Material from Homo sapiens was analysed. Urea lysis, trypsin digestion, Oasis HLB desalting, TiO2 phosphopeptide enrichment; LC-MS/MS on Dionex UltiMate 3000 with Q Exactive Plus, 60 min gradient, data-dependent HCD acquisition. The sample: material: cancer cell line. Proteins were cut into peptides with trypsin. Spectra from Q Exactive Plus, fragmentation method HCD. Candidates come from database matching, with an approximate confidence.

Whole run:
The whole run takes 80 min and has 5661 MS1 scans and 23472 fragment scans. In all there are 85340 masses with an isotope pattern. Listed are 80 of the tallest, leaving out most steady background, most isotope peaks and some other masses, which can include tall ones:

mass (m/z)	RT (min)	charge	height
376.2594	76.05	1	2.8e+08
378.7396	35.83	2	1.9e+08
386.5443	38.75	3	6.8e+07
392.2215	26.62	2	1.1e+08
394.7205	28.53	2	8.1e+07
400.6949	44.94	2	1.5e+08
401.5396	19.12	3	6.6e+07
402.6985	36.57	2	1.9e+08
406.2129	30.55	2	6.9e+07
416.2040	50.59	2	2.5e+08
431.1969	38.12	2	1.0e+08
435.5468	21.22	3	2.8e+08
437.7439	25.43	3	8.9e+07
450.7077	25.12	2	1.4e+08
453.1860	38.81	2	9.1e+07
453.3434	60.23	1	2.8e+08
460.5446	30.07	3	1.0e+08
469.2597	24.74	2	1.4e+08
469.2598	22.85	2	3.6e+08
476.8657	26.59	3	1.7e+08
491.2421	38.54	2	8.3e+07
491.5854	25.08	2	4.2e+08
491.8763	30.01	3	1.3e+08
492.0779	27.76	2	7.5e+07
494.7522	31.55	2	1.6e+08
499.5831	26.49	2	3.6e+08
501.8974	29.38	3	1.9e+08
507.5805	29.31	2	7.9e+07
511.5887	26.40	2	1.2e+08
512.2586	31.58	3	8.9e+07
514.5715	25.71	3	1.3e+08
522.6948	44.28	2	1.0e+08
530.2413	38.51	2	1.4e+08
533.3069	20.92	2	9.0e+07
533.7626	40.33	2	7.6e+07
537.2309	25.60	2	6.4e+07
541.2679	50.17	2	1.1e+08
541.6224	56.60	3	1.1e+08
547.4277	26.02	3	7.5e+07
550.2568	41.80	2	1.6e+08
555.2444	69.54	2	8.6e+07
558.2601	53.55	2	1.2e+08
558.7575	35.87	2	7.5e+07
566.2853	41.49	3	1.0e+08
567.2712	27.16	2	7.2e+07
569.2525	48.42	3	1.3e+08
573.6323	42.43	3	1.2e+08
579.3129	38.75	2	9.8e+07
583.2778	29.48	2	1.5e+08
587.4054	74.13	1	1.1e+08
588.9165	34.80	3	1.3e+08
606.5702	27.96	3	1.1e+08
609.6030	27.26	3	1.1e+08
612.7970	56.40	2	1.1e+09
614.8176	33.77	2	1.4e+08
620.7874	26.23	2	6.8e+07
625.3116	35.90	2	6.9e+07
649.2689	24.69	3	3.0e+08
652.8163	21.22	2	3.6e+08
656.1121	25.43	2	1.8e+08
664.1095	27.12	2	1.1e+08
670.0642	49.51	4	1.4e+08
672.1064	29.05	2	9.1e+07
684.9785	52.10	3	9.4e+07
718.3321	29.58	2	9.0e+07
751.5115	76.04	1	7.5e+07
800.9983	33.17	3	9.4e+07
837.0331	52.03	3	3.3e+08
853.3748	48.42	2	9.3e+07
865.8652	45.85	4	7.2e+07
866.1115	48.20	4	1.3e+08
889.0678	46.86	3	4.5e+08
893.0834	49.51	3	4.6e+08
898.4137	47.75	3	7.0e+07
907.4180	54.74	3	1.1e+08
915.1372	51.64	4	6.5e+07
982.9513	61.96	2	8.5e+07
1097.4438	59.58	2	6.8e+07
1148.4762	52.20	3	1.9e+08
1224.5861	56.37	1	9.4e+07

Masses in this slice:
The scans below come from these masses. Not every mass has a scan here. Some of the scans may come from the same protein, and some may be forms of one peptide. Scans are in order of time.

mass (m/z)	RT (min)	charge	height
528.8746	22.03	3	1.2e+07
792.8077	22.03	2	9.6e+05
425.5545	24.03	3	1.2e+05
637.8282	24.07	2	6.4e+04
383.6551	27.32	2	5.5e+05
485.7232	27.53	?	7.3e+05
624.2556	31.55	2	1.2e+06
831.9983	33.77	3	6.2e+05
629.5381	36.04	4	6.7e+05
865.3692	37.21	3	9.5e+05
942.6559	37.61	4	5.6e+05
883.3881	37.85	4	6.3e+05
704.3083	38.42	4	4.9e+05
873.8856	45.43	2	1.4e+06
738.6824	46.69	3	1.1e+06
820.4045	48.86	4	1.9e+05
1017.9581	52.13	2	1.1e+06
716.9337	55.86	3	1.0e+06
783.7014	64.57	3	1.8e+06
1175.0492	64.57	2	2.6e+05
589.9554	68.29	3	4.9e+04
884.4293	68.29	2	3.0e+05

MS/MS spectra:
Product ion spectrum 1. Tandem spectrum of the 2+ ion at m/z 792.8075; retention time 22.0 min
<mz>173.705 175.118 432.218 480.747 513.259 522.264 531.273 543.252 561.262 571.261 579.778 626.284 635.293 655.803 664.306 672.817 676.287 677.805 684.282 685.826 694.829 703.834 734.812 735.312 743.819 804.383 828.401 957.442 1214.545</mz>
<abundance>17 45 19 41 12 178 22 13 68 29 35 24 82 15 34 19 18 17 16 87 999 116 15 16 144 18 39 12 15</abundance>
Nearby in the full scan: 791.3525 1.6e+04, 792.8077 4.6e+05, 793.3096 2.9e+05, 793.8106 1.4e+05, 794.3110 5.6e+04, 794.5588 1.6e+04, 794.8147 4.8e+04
Peak identities:
y1 175.118
y3 432.218
y4 561.262
y5 676.287
y6 804.383
y7²⁺ 480.747
y8²⁺ 571.261
y4-H2O 543.252
y8-H3PO4²⁺ 522.264
y9-H3PO4²⁺ 579.778
precursor-H3PO4²⁺ 743.819
Match: FT[Phospho]DT[Phospho]RKDEQER
Confidence in the match: confident
Protein: Elongation factor 2 (EEF2, P13639)

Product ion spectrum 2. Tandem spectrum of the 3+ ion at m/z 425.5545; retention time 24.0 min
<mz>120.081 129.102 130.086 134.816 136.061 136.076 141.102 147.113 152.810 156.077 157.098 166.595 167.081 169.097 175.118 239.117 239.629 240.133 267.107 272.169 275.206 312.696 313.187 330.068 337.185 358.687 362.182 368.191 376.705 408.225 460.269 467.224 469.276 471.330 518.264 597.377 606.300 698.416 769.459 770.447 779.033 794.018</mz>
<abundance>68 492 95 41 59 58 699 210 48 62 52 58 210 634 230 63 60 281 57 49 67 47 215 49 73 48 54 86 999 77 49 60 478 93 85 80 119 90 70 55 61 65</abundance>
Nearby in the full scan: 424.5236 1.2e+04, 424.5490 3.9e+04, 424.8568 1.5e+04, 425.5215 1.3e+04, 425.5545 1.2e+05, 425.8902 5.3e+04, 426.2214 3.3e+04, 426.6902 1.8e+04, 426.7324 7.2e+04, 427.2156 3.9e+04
Peak identities:
y1 147.113
y2 275.206
y4 471.330
y10²⁺ 518.264
b2 169.097
b3 240.133
b4 337.185
b5 408.225
y1-H2O 129.102
y1-NH3 130.086
y6-H3PO4 597.377
y7-H3PO4 698.416
y8-H3PO4 769.459
y10-H3PO4²⁺ 469.276
a2 141.102
Match: APAPAATGS[Phospho]PVKK
Confidence in the match: fairly confident
Lower-ranked matches: APAPAAT[Phospho]GSPVKK - doubtful
Protein: MYND-type zinc finger-containing chromatin reader ZMYND8 (ZMYND8, Q9ULU4)

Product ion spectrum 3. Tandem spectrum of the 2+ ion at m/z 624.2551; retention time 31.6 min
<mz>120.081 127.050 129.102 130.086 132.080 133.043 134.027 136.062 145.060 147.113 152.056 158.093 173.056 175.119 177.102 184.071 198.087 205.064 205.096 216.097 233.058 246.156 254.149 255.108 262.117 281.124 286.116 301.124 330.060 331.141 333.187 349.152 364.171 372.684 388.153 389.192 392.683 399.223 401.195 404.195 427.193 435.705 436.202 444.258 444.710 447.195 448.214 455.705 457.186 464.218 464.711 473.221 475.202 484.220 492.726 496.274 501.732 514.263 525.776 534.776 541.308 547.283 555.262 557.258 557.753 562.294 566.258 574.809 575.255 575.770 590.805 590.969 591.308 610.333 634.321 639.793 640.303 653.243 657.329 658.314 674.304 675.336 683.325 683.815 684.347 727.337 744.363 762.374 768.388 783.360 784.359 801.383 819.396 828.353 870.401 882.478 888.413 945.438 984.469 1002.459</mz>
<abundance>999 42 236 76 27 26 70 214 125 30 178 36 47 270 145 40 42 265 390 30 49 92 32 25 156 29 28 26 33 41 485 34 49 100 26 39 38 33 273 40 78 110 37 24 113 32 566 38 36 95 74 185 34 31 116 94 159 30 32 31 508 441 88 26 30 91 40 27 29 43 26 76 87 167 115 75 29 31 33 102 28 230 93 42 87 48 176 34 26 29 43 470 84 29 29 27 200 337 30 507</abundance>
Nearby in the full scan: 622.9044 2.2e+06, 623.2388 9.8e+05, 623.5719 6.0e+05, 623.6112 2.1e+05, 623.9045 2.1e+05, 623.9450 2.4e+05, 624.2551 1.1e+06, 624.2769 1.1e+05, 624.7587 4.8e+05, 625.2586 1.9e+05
Peak identities:
y1 175.119
y2 246.156
y3 333.187
y4 448.214
y5 547.283
y6 675.336
b2 205.096
b3 262.117
b4 349.152
y1-NH3 158.093
y6-H2O 657.329
y6-NH3 658.314
y7-H3PO4 744.363
y7-H3PO4²⁺ 372.684
y8-H3PO4 801.383
y8-H3PO4²⁺ 401.195
y9-H3PO4 888.413
y9-H3PO4²⁺ 444.710
y10-H3PO4 945.438
y10-H3PO4²⁺ 473.221
y11-H3PO4 1002.459
y11-H3PO4²⁺ 501.732
b4-H2O 331.141
a2 177.102
int(GS-H2O) 127.050
int(GS) 145.060
immonium F 120.081
Match: FGGSGS[Phospho]QVDSAR
Confidence in the match: fairly confident
Protein: 26S proteasome non-ATPase regulatory subunit 2 (PSMD2, Q13200)

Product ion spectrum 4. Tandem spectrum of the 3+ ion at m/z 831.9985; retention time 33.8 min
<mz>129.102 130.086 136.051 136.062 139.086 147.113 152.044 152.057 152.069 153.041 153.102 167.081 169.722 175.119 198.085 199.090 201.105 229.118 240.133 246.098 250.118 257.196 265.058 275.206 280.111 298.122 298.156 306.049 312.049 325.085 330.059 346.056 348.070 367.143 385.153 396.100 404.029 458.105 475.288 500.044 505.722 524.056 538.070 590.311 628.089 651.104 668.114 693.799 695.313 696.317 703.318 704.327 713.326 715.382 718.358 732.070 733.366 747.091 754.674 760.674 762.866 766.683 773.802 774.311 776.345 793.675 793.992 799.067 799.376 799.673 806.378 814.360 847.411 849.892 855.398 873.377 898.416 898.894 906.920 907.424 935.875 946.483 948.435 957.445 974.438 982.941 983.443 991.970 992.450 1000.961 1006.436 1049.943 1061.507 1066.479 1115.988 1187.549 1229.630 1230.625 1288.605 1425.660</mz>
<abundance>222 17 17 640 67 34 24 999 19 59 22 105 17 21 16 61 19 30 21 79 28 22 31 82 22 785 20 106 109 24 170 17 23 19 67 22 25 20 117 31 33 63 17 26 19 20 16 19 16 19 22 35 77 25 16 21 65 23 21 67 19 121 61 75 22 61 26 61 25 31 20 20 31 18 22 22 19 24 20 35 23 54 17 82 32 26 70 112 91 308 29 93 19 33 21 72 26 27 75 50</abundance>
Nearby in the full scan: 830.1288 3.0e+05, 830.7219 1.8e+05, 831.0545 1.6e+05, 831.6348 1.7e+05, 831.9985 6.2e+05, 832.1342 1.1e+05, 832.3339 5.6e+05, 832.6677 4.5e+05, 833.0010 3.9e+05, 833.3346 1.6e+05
Peak identities:
y1 147.113
y2 275.206
y4 475.288
y5 590.311
y7 847.411
y8 946.483
y9 1061.507
y12²⁺ 693.799
y16²⁺ 898.894
y18²⁺ 1006.436
y19²⁺ 1049.943
b2 265.058
b3 396.100
y1-H2O 129.102
y1-NH3 130.086
y2-H2O 257.196
y11-H3PO4 1187.549
y12-H3PO4 1288.605
y13-H3PO4 1425.660
y13-H3PO4²⁺ 713.326
y14-H3PO4²⁺ 762.866
y15-H3PO4²⁺ 806.378
y16-H3PO4²⁺ 849.892
y17-H3PO4²⁺ 906.920
y18-H3PO4²⁺ 957.445
y19-H3PO4²⁺ 1000.961
y20-H3PO4²⁺ 1066.479
b2-H3PO4 167.081
b3-H3PO4 298.122
b4-H3PO4 385.153
b8-H3PO4 774.311
b9-H3PO4 873.377
b10-H3PO4²⁺ 505.722
y17-H3PO4²⁺ isotope 907.424
Match: S[Phospho]PMSTNSSVHTGS[Phospho]DVEQDAEKK
Confidence in the match: fairly confident
Lower-ranked matches: S[Phospho]PMSTNSSVHT[Phospho]GSDVEQDAEKK - doubtful
Protein: MYND-type zinc finger-containing chromatin reader ZMYND8 (ZMYND8, Q9ULU4)

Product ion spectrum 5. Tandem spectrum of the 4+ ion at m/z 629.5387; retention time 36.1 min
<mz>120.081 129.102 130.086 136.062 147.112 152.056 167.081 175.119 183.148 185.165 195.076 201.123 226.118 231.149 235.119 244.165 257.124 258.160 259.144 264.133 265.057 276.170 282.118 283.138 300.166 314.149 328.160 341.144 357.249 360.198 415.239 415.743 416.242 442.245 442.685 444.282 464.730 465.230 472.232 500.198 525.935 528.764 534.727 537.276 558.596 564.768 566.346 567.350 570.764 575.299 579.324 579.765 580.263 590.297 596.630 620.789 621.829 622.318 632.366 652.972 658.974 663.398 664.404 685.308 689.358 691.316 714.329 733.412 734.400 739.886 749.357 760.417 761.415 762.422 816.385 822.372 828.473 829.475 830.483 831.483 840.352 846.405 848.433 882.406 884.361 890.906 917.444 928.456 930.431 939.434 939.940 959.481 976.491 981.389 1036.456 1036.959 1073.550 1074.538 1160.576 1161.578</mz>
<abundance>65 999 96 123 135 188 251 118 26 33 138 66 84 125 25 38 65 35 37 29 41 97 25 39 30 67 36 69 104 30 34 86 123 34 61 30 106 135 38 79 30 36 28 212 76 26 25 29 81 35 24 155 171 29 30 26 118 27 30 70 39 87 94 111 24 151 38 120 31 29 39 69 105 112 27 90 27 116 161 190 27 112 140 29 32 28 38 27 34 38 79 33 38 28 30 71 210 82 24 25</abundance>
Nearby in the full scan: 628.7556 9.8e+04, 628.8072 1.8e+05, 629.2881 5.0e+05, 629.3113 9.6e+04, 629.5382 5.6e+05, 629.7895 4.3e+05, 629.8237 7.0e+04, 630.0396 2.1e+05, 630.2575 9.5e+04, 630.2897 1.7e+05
Peak identities:
y1 147.112
y3 357.249
y4 444.282
y6 632.366
y7 733.412
y8 848.433
y9 976.491
y10 1073.550
y10²⁺ 537.276
y11²⁺ 620.789
b2 276.170
y1-H2O 129.102
y1-NH3 130.086
y9-NH3 959.481
y10-NH3²⁺ 528.764
y18-H3PO4²⁺ 930.431
b2-H2O 258.160
b2-NH3 259.144
b4-H2O 442.245
immonium F 120.081
Match: KFPSPPHSSN[Deamidated]GHS[Phospho]PQDTSTSPIK via the M+1 peak
Confidence in the match: fairly confident
Protein: MYND-type zinc finger-containing chromatin reader ZMYND8 (ZMYND8, Q9ULU4)

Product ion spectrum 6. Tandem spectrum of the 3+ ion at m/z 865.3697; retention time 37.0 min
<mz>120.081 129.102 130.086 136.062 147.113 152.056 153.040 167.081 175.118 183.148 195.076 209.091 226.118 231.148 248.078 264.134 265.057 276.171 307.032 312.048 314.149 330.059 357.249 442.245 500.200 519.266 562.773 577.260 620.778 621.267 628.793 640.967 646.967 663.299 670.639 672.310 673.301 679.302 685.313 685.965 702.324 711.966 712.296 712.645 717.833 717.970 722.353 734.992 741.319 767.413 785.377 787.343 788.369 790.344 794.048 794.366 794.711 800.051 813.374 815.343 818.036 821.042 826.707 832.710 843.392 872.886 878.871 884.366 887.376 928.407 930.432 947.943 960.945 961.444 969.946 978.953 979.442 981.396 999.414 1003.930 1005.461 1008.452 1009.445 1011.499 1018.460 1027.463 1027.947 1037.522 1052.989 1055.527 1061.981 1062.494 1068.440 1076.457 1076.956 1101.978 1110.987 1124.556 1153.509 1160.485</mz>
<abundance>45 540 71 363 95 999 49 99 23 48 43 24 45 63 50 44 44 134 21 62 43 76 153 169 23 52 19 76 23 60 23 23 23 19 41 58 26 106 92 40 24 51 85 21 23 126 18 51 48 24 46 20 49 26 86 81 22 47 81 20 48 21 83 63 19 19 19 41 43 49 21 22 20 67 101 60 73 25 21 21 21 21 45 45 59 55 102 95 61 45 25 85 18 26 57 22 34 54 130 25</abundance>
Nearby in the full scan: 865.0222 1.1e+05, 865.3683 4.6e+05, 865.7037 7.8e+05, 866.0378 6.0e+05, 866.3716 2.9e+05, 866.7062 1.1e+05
Peak identities:
y1 147.113
y3 357.249
y7 813.374
y8 928.407
y10 1153.509
y10²⁺ 577.260
y11²⁺ 620.778
y19²⁺ 1027.947
b2 276.171
b10 1160.485
y1-H2O 129.102
y1-NH3 130.086
y10-H3PO4 1055.527
y18-H3PO4²⁺ 930.432
y19-H3PO4²⁺ 978.953
y21-H3PO4²⁺ 1110.987
b4-H3PO4 442.245
b10-H3PO4 1062.494
b12-H3PO4²⁺ 628.793
b13-H3PO4²⁺ 672.310
b13-H2O²⁺ 712.296
precursor-H3PO4³⁺ 832.710
int(PPHSSN[Deamidated]) 621.267
immonium F 120.081
Match: KFPS[Phospho]PPHSSN[Deamidated]GHSPQDTSTS[Phospho]PIK
Confidence in the match: leaning
Protein: MYND-type zinc finger-containing chromatin reader ZMYND8 (ZMYND8, Q9ULU4), if the peptide is right

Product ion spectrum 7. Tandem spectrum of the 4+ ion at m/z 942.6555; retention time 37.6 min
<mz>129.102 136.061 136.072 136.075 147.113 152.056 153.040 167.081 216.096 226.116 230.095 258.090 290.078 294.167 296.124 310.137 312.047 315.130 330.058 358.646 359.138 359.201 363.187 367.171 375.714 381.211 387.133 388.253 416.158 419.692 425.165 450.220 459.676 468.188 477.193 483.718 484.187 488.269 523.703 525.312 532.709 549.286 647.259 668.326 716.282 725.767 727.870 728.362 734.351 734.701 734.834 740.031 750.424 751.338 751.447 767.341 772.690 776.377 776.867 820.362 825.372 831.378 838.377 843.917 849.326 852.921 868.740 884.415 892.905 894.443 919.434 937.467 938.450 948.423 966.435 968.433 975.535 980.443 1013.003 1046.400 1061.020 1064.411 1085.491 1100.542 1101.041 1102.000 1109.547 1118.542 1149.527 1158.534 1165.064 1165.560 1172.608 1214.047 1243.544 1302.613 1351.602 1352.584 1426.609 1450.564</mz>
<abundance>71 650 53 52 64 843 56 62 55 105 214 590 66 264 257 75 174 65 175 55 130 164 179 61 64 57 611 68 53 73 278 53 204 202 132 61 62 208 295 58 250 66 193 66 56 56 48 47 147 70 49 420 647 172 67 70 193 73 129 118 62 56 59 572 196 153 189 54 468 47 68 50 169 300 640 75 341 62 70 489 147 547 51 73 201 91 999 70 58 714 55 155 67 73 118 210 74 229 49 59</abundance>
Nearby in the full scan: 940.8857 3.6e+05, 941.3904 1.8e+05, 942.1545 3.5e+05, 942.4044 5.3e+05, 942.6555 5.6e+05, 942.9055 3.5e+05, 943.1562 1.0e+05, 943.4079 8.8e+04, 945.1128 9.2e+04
Peak identities:
y1 147.113
y3 388.253
y4 525.312
y6 750.424
y6²⁺ 375.714
y8 975.535
y8²⁺ 488.269
y17²⁺ 968.433
y21²⁺ 1158.534
y21³⁺ 772.690
y24²⁺ 1351.602
b2 294.167
b5 647.259
b7 849.326
b7²⁺ 425.165
b9 1064.411
b9²⁺ 532.709
b12²⁺ 725.767
b12³⁺ 484.187
y1-H2O 129.102
y11-H3PO4 1172.608
y13-NH3²⁺ 734.834
y17-H3PO4²⁺ 919.434
y20-H3PO4²⁺ 1061.020
y21-H3PO4²⁺ 1109.547
y21-H2O²⁺ 1149.527
y22-H2O²⁺ 1214.047
y24-H3PO4²⁺ 1302.613
b3-H3PO4 363.187
b4-H3PO4 450.220
b5-H3PO4 549.286
b5-H2O²⁺ 315.130
b6-H2O 716.282
b6-H2O²⁺ 358.646
b6-NH3²⁺ 359.138
b7-H3PO4 751.338
b7-H2O²⁺ 416.158
b8-H3PO4 838.377
b8-H3PO4²⁺ 419.692
b8-H2O²⁺ 459.676
b9-H3PO4 966.435
b9-H2O 1046.400
b9-H3PO4²⁺ 483.718
b9-H2O²⁺ 523.703
int(SQ) 216.096
int(QP) 226.116
int(PC[Carbamidomethyl]-CO) 230.095
int(PC[Carbamidomethyl]) 258.090
int(C[Carbamidomethyl]E) 290.078
int(PPSV) 381.211
int(PC[Carbamidomethyl]E) 387.133
immonium Y 136.075
Match: RHS[Phospho]SVSDSQPC[Carbamidomethyl]EPPSVGTEYSQGAS[Phospho]PQPQHQLK via the M+2 peak
Confidence in the match: leaning
Lower-ranked matches: RHSS[Phospho]VSDSQPC[Carbamidomethyl]EPPSVGTEYSQGAS[Phospho]PQPQHQLK via the M+2 peak - doubtful; RHS[Phospho]SVSDSQPC[Carbamidomethyl]EPPSVGTEYS[Phospho]QGASPQPQHQLK via the M+2 peak - doubtful
Protein: Homeobox protein cut-like 1 (CUX1, P39880)

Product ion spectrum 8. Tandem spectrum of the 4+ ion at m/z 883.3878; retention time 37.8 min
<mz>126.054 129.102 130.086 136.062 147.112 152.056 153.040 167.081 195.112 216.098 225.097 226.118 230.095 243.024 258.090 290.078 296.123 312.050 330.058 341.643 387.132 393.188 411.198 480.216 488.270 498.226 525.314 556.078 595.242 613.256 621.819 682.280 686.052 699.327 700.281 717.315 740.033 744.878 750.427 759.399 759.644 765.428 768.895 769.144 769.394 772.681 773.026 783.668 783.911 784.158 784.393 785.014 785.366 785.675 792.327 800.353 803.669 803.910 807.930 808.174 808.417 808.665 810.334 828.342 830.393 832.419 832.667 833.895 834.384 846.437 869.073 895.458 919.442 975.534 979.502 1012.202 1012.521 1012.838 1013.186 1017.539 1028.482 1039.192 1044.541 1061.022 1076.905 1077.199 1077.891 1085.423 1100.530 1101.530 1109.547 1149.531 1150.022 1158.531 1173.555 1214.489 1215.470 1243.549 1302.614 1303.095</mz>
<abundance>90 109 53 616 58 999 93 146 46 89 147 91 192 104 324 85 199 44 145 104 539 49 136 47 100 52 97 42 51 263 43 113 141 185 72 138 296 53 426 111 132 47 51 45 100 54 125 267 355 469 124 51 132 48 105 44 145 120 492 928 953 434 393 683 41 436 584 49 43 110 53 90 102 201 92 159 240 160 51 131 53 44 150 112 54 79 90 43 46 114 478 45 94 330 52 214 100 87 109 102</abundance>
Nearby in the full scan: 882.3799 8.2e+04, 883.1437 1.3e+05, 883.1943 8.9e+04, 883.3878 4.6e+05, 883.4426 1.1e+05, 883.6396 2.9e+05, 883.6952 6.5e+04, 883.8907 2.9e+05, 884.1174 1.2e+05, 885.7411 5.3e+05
Peak identities:
y1 147.112
y4 525.314
y6 750.427
y8 975.534
y8²⁺ 488.270
y21²⁺ 1158.531
y21³⁺ 772.681
y23²⁺ 1303.095
b2 225.097
b4 411.198
b5 498.226
b6 613.256
b7 700.281
b8 828.342
b10 1085.423
b11 1214.489
y1-H2O 129.102
y1-NH3 130.086
y9-H3PO4 1044.541
y17-H3PO4²⁺ 919.442
y20-H3PO4²⁺ 1061.022
y21-H3PO4²⁺ 1109.547
y21-H2O²⁺ 1149.531
y21-NH3²⁺ 1150.022
y24-H3PO4²⁺ 1302.614
b4-H2O 393.188
b5-H2O 480.216
b6-H2O 595.242
b7-H2O 682.280
b7-H2O²⁺ 341.643
b8-H2O 810.334
a8 800.353
int(PC[Carbamidomethyl]E) 387.132
Match: HSSVSDSQPC[Carbamidomethyl]EPPSVGTEYSQGAS[Phospho]PQPQHQLK via the M+1 peak
Confidence in the match: leaning
Lower-ranked matches: HSSVSDSQPC[Carbamidomethyl]EPPSVGTEYS[Phospho]QGASPQPQHQLK via the M+1 peak - doubtful; HSSVSDSQPC[Carbamidomethyl]EPPSVGT[Phospho]EYSQGASPQPQHQLK via the M+1 peak - doubtful
Protein: Homeobox protein cut-like 1 (CUX1, P39880)

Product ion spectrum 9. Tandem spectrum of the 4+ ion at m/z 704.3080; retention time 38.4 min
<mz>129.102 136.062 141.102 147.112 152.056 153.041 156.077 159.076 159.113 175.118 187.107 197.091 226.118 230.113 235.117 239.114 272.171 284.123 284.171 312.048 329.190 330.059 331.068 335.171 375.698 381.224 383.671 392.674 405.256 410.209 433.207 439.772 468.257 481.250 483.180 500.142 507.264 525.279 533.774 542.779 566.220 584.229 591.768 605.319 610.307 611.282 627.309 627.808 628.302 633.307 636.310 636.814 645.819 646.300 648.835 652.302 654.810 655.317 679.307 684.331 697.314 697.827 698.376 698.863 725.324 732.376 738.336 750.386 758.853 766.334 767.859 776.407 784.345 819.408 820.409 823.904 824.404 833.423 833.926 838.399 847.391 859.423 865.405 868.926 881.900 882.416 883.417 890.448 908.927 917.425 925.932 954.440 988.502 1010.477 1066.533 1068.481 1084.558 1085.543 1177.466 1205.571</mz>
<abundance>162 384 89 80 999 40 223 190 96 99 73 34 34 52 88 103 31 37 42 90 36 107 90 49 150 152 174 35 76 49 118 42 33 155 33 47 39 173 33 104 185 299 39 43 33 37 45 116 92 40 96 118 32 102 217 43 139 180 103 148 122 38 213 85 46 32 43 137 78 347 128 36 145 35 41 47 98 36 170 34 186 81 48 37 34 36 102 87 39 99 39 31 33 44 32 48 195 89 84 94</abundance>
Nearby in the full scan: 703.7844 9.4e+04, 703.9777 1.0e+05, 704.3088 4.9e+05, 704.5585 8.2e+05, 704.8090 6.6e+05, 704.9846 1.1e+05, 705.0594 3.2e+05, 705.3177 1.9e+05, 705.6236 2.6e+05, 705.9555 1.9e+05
Peak identities:
y1 147.112
y2 284.171
y3 381.224
y4 468.257
y5 525.279
y7 750.386
y7²⁺ 375.698
y11²⁺ 591.768
b2 239.114
b4 483.180
b5 584.229
b6 697.314
b7 784.345
b7²⁺ 392.674
b8 883.417
b9 954.440
y1-H2O 129.102
y4-NH3²⁺ 226.118
y5-H2O 507.264
y6-NH3 636.310
y7-H2O 732.376
y8-H3PO4 819.408
y8-H3PO4²⁺ 410.209
y9-H3PO4 890.448
y11-H3PO4 1084.558
y11-H3PO4²⁺ 542.779
y17-H3PO4²⁺ 881.900
y18-H3PO4²⁺ 917.425
y20-H3PO4²⁺ 1010.477
b5-H2O 566.220
b6-H2O 679.307
b7-H2O 766.334
b7-H2O²⁺ 383.671
b8-H2O 865.405
b8-H2O²⁺ 433.207
b15-H3PO4²⁺ 767.859
Match: HTEDTISVASSLHSS[Phospho]PPAS[Phospho]PQGSPHK
Confidence in the match: leaning
Lower-ranked matches: HTEDTISVASSLHS[Phospho]SPPAS[Phospho]PQGSPHK - doubtful; HTEDTISVAS[Phospho]SLHSSPPAS[Phospho]PQGSPHK - doubtful; HTEDTISVASS[Phospho]LHSSPPAS[Phospho]PQGSPHK - doubtful
Protein: Rap guanine nucleotide exchange factor 6 (RAPGEF6, Q8TEU7)

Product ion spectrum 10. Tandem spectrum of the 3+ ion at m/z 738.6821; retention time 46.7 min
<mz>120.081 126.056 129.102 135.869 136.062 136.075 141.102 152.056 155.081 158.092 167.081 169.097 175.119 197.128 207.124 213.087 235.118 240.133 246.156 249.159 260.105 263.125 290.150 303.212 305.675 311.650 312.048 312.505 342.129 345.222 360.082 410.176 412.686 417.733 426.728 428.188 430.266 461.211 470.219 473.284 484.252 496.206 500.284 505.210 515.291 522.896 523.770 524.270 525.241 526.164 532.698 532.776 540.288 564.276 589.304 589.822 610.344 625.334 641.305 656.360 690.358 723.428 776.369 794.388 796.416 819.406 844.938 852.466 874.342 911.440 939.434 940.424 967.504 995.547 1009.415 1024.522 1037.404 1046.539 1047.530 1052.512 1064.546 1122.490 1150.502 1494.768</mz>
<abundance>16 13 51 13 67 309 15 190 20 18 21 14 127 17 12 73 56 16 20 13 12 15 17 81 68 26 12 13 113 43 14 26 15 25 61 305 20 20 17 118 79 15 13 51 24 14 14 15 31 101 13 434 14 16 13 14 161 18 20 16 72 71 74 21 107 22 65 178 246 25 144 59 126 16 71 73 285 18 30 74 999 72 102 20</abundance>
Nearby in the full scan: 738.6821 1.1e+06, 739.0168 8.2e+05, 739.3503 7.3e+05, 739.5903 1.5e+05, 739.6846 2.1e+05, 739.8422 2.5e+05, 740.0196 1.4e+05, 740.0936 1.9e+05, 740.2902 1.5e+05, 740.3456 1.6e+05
Peak identities:
y1 175.119
y2 246.156
y3 345.222
y4 473.284
y5 610.344
y5²⁺ 305.675
y6 723.428
y7 852.466
y8 967.504
y8²⁺ 484.252
y9 1064.546
y9²⁺ 532.776
y13 1494.768
y14²⁺ 796.416
y15²⁺ 844.938
b4 526.164
b8 874.342
b9 1037.404
b10 1150.502
y1-NH3 158.092
y7-H2O²⁺ 417.733
y9-H2O 1046.539
y9-NH3 1047.530
y9-H2O²⁺ 523.770
y9-NH3²⁺ 524.270
y12-H2O²⁺ 690.358
b4-H3PO4 428.188
b5-H3PO4 525.241
b5-H3PO4²⁺ 263.125
b6-H3PO4²⁺ 311.650
b8-H3PO4 776.369
b9-H3PO4 939.434
b9-H3PO4²⁺ 470.219
b10-H3PO4 1052.512
a9 1009.415
a10 1122.490
int(PG) 155.081
int(PD) 213.087
int(PDE) 342.129
int(PPPGYI) 625.334
immonium Y 136.075
Match: DRSS[Phospho]PPPGYIPDELHQVAR
Confidence in the match: fairly confident
Lower-ranked matches: DRS[Phospho]SPPPGYIPDELHQVAR - doubtful
Protein: Mitogen-activated protein kinase kinase kinase 2 (MAP3K2, Q9Y2U5)

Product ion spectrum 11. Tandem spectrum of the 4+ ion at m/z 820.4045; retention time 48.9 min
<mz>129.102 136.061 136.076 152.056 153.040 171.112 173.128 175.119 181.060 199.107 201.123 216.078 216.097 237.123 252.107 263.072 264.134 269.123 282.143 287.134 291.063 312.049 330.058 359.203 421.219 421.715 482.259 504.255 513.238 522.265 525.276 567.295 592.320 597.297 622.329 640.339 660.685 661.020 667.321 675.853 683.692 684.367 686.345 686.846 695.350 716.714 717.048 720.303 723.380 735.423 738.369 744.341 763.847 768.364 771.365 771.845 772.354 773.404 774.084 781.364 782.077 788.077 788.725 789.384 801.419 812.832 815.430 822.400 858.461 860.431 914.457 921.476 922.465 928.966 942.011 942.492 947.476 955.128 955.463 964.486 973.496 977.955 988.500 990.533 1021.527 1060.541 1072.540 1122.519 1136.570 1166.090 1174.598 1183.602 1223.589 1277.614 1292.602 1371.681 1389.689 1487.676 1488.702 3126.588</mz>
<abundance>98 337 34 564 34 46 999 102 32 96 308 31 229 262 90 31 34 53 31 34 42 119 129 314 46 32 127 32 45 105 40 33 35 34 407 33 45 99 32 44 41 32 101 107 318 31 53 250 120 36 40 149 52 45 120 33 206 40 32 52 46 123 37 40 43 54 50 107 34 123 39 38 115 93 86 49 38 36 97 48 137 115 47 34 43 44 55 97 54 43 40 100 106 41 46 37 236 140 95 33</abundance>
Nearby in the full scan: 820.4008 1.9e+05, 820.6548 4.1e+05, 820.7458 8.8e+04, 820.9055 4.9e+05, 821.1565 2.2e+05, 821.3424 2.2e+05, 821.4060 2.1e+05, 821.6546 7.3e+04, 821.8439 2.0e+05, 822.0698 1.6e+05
Peak identities:
y1 175.119
y3 359.203
y6 720.303
y13 1487.676
y13²⁺ 744.341
y27³⁺ 955.128
b2 201.123
b8 815.430
b11 1136.570
y5-H3PO4 525.276
y6-H3PO4 622.329
y7-H3PO4 723.380
y8-H3PO4 860.431
y10-H3PO4 1060.541
y13-H3PO4 1389.689
y13-H3PO4²⁺ 695.350
y15-H3PO4²⁺ 773.404
y19-H3PO4²⁺ 973.496
y23-H3PO4²⁺ 1183.602
y23-H2O²⁺ 1223.589
a2 173.128
int(TP-CO) 171.112
int(TP) 199.107
int(SQ) 216.097
int(QGT-H2O) 269.123
int(QGT) 287.134
int(PSHV) 421.219
int(PSHVT) 522.265
int(PTMSLH) 667.321
y27³⁺ isotope 955.463
Match: SLSQGTQLPSHVTPTTGVPTMSLHTPPS[Phospho]PSR
Confidence in the match: fairly confident
Protein: CCR4-NOT transcription complex subunit 2 (CNOT2, Q9NZN8)

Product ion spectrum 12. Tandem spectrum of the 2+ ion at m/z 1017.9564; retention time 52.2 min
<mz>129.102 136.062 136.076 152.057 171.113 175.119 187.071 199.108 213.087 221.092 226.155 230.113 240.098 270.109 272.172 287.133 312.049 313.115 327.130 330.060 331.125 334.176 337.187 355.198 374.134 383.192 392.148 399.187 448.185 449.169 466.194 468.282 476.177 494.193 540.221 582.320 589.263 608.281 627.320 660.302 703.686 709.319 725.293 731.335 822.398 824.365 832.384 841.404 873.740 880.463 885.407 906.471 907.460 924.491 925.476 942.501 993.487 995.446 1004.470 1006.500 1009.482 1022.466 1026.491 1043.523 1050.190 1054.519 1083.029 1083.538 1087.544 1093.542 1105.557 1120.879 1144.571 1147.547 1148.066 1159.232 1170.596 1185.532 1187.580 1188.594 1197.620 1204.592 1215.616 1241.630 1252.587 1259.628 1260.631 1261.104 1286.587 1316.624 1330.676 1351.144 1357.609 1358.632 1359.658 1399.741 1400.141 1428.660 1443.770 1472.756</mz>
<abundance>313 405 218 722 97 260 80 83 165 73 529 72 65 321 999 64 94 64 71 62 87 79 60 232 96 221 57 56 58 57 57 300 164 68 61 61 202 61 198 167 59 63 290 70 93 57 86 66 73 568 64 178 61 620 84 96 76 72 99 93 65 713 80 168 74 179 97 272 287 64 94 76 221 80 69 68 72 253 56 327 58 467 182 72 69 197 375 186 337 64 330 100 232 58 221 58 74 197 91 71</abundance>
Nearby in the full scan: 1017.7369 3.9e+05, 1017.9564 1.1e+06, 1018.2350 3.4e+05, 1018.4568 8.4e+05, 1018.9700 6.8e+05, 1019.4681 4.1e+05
Peak identities:
y1 175.119
y2 272.172
y4 540.221
y6 725.293
y7 824.365
y9 1022.466
y10 1185.532
y11 1286.587
y12 1357.609
y13 1428.660
b4 331.125
b5 494.193
y6-H3PO4 627.320
y9-H3PO4 924.491
y9-H2O 1004.470
y10-H3PO4 1087.544
y11-H3PO4 1188.594
y12-H3PO4 1259.628
y13-H3PO4 1330.676
y14-H3PO4 1443.770
b4-H2O 313.115
b5-H2O 476.177
b6-H2O 589.263
b7-H2O 660.302
b8-H2O 731.335
b9-H2O 832.384
b10-H2O 995.446
a5 466.194
int(PT-CO) 171.113
int(EG) 187.071
int(PT) 199.108
int(GY) 221.092
int(QT) 230.113
int(GQT) 287.133
int(GYL) 334.176
int(PTVG) 355.198
immonium Y 136.076
Match: GSEGYLAATYPTVGQTS[Phospho]PR
Confidence in the match: fairly confident
Protein: Neurofibromin (NF1, P21359)

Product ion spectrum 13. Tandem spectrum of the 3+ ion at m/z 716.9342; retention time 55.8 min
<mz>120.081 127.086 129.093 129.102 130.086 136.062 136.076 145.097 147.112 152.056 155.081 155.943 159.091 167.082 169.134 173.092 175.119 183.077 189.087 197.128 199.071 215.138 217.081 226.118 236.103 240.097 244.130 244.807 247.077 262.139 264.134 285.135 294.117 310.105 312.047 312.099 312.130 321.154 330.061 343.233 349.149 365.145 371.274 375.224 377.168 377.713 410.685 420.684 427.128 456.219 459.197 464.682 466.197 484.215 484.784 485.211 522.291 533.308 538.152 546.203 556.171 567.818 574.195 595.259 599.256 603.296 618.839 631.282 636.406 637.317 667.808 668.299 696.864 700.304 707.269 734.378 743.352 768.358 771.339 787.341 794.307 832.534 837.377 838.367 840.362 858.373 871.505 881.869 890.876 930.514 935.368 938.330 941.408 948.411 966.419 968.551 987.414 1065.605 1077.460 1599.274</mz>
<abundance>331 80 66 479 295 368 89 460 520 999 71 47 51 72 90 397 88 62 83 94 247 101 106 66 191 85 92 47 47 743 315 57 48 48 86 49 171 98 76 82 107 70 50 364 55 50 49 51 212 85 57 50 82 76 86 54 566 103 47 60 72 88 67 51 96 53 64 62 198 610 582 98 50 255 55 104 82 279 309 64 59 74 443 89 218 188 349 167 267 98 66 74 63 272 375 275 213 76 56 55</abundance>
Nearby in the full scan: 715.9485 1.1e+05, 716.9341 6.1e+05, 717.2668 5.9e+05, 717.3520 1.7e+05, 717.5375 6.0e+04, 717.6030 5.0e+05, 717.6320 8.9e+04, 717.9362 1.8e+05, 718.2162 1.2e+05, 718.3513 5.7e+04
Peak identities:
y1 147.112
y2 262.139
y3 375.224
y4 522.291
y5 637.317
y6 768.358
b2 173.092
b5 484.215
b6 631.282
y1-H2O 129.102
y1-NH3 130.086
y2-H2O 244.130
y7-H3PO4 837.377
y8-H3PO4 966.419
b2-H2O 155.081
b7-H3PO4 700.304
b8-H3PO4 771.339
b9-H3PO4 858.373
b10-H3PO4 987.414
a2 145.097
a5 456.219
int(TS) 189.087
int(SE-H2O) 199.071
int(SE) 217.081
int(MD) 247.077
int(HF) 285.135
int(SSH-H2O) 294.117
int(SSH) 312.130
int(SSHF) 459.197
immonium F 120.081
Match: ATSSHFS[Phospho]ASEES[Phospho]MDFLDK
Confidence in the match: leaning
Lower-ranked matches: ATSSHFSAS[Phospho]EES[Phospho]MDFLDK - doubtful
Protein: MYND-type zinc finger-containing chromatin reader ZMYND8 (ZMYND8, Q9ULU4)

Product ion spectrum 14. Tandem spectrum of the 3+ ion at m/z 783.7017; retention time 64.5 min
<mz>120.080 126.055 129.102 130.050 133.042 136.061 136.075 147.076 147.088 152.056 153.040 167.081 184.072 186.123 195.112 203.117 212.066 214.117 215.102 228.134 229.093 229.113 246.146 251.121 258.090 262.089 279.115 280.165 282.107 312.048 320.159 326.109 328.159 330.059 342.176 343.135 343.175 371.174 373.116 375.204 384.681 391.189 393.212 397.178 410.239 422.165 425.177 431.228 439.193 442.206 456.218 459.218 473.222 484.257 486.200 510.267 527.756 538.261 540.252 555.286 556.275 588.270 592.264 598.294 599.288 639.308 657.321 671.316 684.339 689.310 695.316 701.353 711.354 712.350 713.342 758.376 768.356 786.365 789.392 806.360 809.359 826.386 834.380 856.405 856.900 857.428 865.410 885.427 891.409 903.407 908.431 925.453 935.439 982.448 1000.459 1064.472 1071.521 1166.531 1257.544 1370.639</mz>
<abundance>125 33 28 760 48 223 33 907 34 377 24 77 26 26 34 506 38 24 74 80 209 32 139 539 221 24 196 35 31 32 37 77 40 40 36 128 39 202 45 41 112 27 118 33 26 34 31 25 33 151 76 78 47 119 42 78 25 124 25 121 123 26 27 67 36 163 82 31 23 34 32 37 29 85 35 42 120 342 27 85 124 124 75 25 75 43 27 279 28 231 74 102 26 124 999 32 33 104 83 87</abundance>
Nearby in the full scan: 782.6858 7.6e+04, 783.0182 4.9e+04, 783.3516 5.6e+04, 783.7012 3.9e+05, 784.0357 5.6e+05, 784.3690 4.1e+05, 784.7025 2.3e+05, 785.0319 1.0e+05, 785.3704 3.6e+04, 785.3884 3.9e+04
Peak identities:
y1 147.076
y2 246.146
y5 588.270
y6 701.353
y9 1071.521
b2 279.115
b4 473.222
b6 671.316
b7 834.380
b8 935.439
b9 1064.472
y1-NH3 130.050
y2-H2O 228.134
y3-H2O 342.176
y4-H2O 456.218
y6-NH3 684.339
a2 251.121
int(NNV) 328.159
int(NNN) 343.135
int(PC[Carbamidomethyl]I) 371.174
int(DPC[Carbamidomethyl]) 373.116
int(PPPT) 393.212
int(NNNV) 442.206
int(PPTY) 459.218
int(PC[Carbamidomethyl]IL) 484.257
int(DPC[Carbamidomethyl]I) 486.200
int(PPPTY) 556.275
int(PPPTYT) 657.321
int(PPTYTE) 689.310
immonium F 120.080
immonium C(cam) 133.042
immonium Y 136.075
Match: FMPPPTYTEVDPC[Carbamidomethyl]ILNNNVQ
Confidence in the match: confident
Protein: Thioredoxin-interacting protein (TXNIP, Q9H3M7)

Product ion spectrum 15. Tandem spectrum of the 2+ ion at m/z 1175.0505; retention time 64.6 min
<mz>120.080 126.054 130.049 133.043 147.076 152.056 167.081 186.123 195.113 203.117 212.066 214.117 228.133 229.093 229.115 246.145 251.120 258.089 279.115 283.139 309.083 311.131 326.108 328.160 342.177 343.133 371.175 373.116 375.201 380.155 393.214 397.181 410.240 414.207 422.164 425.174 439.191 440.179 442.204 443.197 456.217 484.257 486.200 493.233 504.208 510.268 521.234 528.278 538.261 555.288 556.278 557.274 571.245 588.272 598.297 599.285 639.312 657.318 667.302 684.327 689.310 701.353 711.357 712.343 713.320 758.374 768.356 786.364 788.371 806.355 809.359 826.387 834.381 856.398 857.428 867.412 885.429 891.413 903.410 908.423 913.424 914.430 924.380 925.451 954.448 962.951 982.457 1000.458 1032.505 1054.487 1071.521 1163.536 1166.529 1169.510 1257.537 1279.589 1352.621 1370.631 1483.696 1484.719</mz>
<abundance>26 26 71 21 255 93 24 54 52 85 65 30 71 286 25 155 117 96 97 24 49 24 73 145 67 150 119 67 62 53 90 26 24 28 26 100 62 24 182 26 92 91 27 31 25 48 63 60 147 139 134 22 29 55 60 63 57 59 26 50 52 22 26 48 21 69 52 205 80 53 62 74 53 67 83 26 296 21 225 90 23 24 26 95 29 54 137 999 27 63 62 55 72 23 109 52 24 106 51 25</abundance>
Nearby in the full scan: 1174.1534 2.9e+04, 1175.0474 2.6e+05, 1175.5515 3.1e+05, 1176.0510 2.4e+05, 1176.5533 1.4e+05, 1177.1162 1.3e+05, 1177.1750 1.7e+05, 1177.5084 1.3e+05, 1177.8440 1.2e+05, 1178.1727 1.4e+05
The same neutral mass as scan 14, at another charge and at about the same time. Recurring here: that scan's b2, b7, y1, y2, y5, y6 and y9.
Peak identities:
y1 147.076
y2 246.145
y5 588.272
y6 701.353
y9 1071.521
b2 279.115
b7 834.381
b10 1163.536
y1-NH3 130.049
y2-H2O 228.133
y2-NH3 229.115
y3-H2O 342.177
y4-H2O 456.217
y5-NH3 571.245
y6-NH3 684.327
y9-NH3 1054.487
y10-NH3 1169.510
a2 251.120
precursor-NH3²⁺ 1166.529
immonium F 120.080
immonium C(cam) 133.043
Match: FMPPPTYTEVDPC[Carbamidomethyl]ILNNNVQ
Confidence in the match: fairly confident
Protein: Thioredoxin-interacting protein (TXNIP, Q9H3M7)

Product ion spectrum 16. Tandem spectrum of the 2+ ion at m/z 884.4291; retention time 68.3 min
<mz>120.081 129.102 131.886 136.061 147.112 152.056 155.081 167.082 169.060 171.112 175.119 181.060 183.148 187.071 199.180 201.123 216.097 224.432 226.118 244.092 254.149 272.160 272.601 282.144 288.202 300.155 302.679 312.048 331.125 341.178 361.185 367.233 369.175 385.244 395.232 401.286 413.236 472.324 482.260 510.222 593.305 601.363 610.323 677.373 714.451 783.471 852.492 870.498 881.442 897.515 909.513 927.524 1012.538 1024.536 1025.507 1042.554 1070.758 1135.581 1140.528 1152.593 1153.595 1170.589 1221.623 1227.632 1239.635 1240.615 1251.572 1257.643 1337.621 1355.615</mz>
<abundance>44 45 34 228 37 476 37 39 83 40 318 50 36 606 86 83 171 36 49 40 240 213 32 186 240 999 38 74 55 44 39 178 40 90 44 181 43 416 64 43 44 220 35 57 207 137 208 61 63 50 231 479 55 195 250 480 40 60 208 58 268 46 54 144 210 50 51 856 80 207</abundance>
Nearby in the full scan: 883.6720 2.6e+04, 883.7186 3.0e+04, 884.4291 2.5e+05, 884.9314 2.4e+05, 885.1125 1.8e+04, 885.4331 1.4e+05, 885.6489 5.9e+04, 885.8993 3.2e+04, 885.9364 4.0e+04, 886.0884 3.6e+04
Peak identities:
y1 175.119
y2 288.202
y3 401.286
y4 472.324
y5 601.363
y6 714.451
y7 881.442
y9 1025.507
y10 1140.528
y12 1355.615
b2 187.071
b3 300.155
b4 413.236
y7-H3PO4 783.471
y8-H3PO4 870.498
y9-H3PO4 927.524
y10-H3PO4 1042.554
y11-NH3 1251.572
y12-H3PO4 1257.643
y12-H2O 1337.621
b2-H2O 169.060
b3-H2O 282.144
b4-H2O 395.232
b5-H2O 482.260
b6-H2O 610.323
a3 272.160
a4 385.244
int(GL) 171.112
int(IS) 201.123
int(SQ) 216.097
int(QD) 244.092
int(SQD) 331.125
Match: EGLISQDGSS[Phospho]LEALLR
Confidence in the match: confident
Protein: Zinc finger protein ubi-d4 (DPF2, Q92785)

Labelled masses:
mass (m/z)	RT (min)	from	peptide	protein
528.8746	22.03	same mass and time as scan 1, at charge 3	FT[Phospho]DT[Phospho]RKDEQER	EEF2
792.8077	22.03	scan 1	FT[Phospho]DT[Phospho]RKDEQER	EEF2
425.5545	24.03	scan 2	APAPAATGS[Phospho]PVKK (site uncertain)	ZMYND8
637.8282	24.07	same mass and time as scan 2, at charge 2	APAPAATGS[Phospho]PVKK (site uncertain)	ZMYND8
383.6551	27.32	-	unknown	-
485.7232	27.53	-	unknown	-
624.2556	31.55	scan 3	FGGSGS[Phospho]QVDSAR	PSMD2
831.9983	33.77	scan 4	S[Phospho]PMSTNSSVHTGS[Phospho]DVEQDAEKK (site uncertain)	ZMYND8
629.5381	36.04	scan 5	KFPSPPHSSN[Deamidated]GHS[Phospho]PQDTSTSPIK via the M+1 peak	ZMYND8
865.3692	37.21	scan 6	KFPS[Phospho]PPHSSN[Deamidated]GHSPQDTSTS[Phospho]PIK (uncertain)	ZMYND8, if the peptide is right
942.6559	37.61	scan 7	RHS[Phospho]SVSDSQPC[Carbamidomethyl]EPPSVGTEYSQGAS[Phospho]PQPQHQLK via the M+2 peak (site uncertain)	CUX1
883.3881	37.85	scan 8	HSSVSDSQPC[Carbamidomethyl]EPPSVGTEYSQGAS[Phospho]PQPQHQLK via the M+1 peak (site uncertain)	CUX1
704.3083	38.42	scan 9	HTEDTISVASSLHSS[Phospho]PPAS[Phospho]PQGSPHK (site uncertain)	RAPGEF6
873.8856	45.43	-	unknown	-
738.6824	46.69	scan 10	DRSS[Phospho]PPPGYIPDELHQVAR (site uncertain)	MAP3K2
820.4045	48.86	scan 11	SLSQGTQLPSHVTPTTGVPTMSLHTPPS[Phospho]PSR	CNOT2
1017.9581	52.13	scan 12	GSEGYLAATYPTVGQTS[Phospho]PR	NF1
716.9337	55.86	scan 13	ATSSHFS[Phospho]ASEES[Phospho]MDFLDK (site uncertain)	ZMYND8
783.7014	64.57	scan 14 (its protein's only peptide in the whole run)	FMPPPTYTEVDPC[Carbamidomethyl]ILNNNVQ	TXNIP (rests on one peptide)
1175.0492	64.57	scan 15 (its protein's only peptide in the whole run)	FMPPPTYTEVDPC[Carbamidomethyl]ILNNNVQ	TXNIP (rests on one peptide)
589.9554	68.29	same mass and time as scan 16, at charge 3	EGLISQDGSS[Phospho]LEALLR	DPF2
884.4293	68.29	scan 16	EGLISQDGSS[Phospho]LEALLR	DPF2

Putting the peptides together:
- Scans 2, 4, 5 and 13: 4 peptides of MYND-type zinc finger-containing chromatin reader ZMYND8 (ZMYND8, Q9ULU4). These scans cover residues 21-43, 432-471 and 789-801 of its 1186 residues. Scan 6 may belong here too.
- Scans 7 and 8: 2 peptides of Homeobox protein cut-like 1 (CUX1, P39880). These scans cover residues 1213-1245 of its 1505 residues.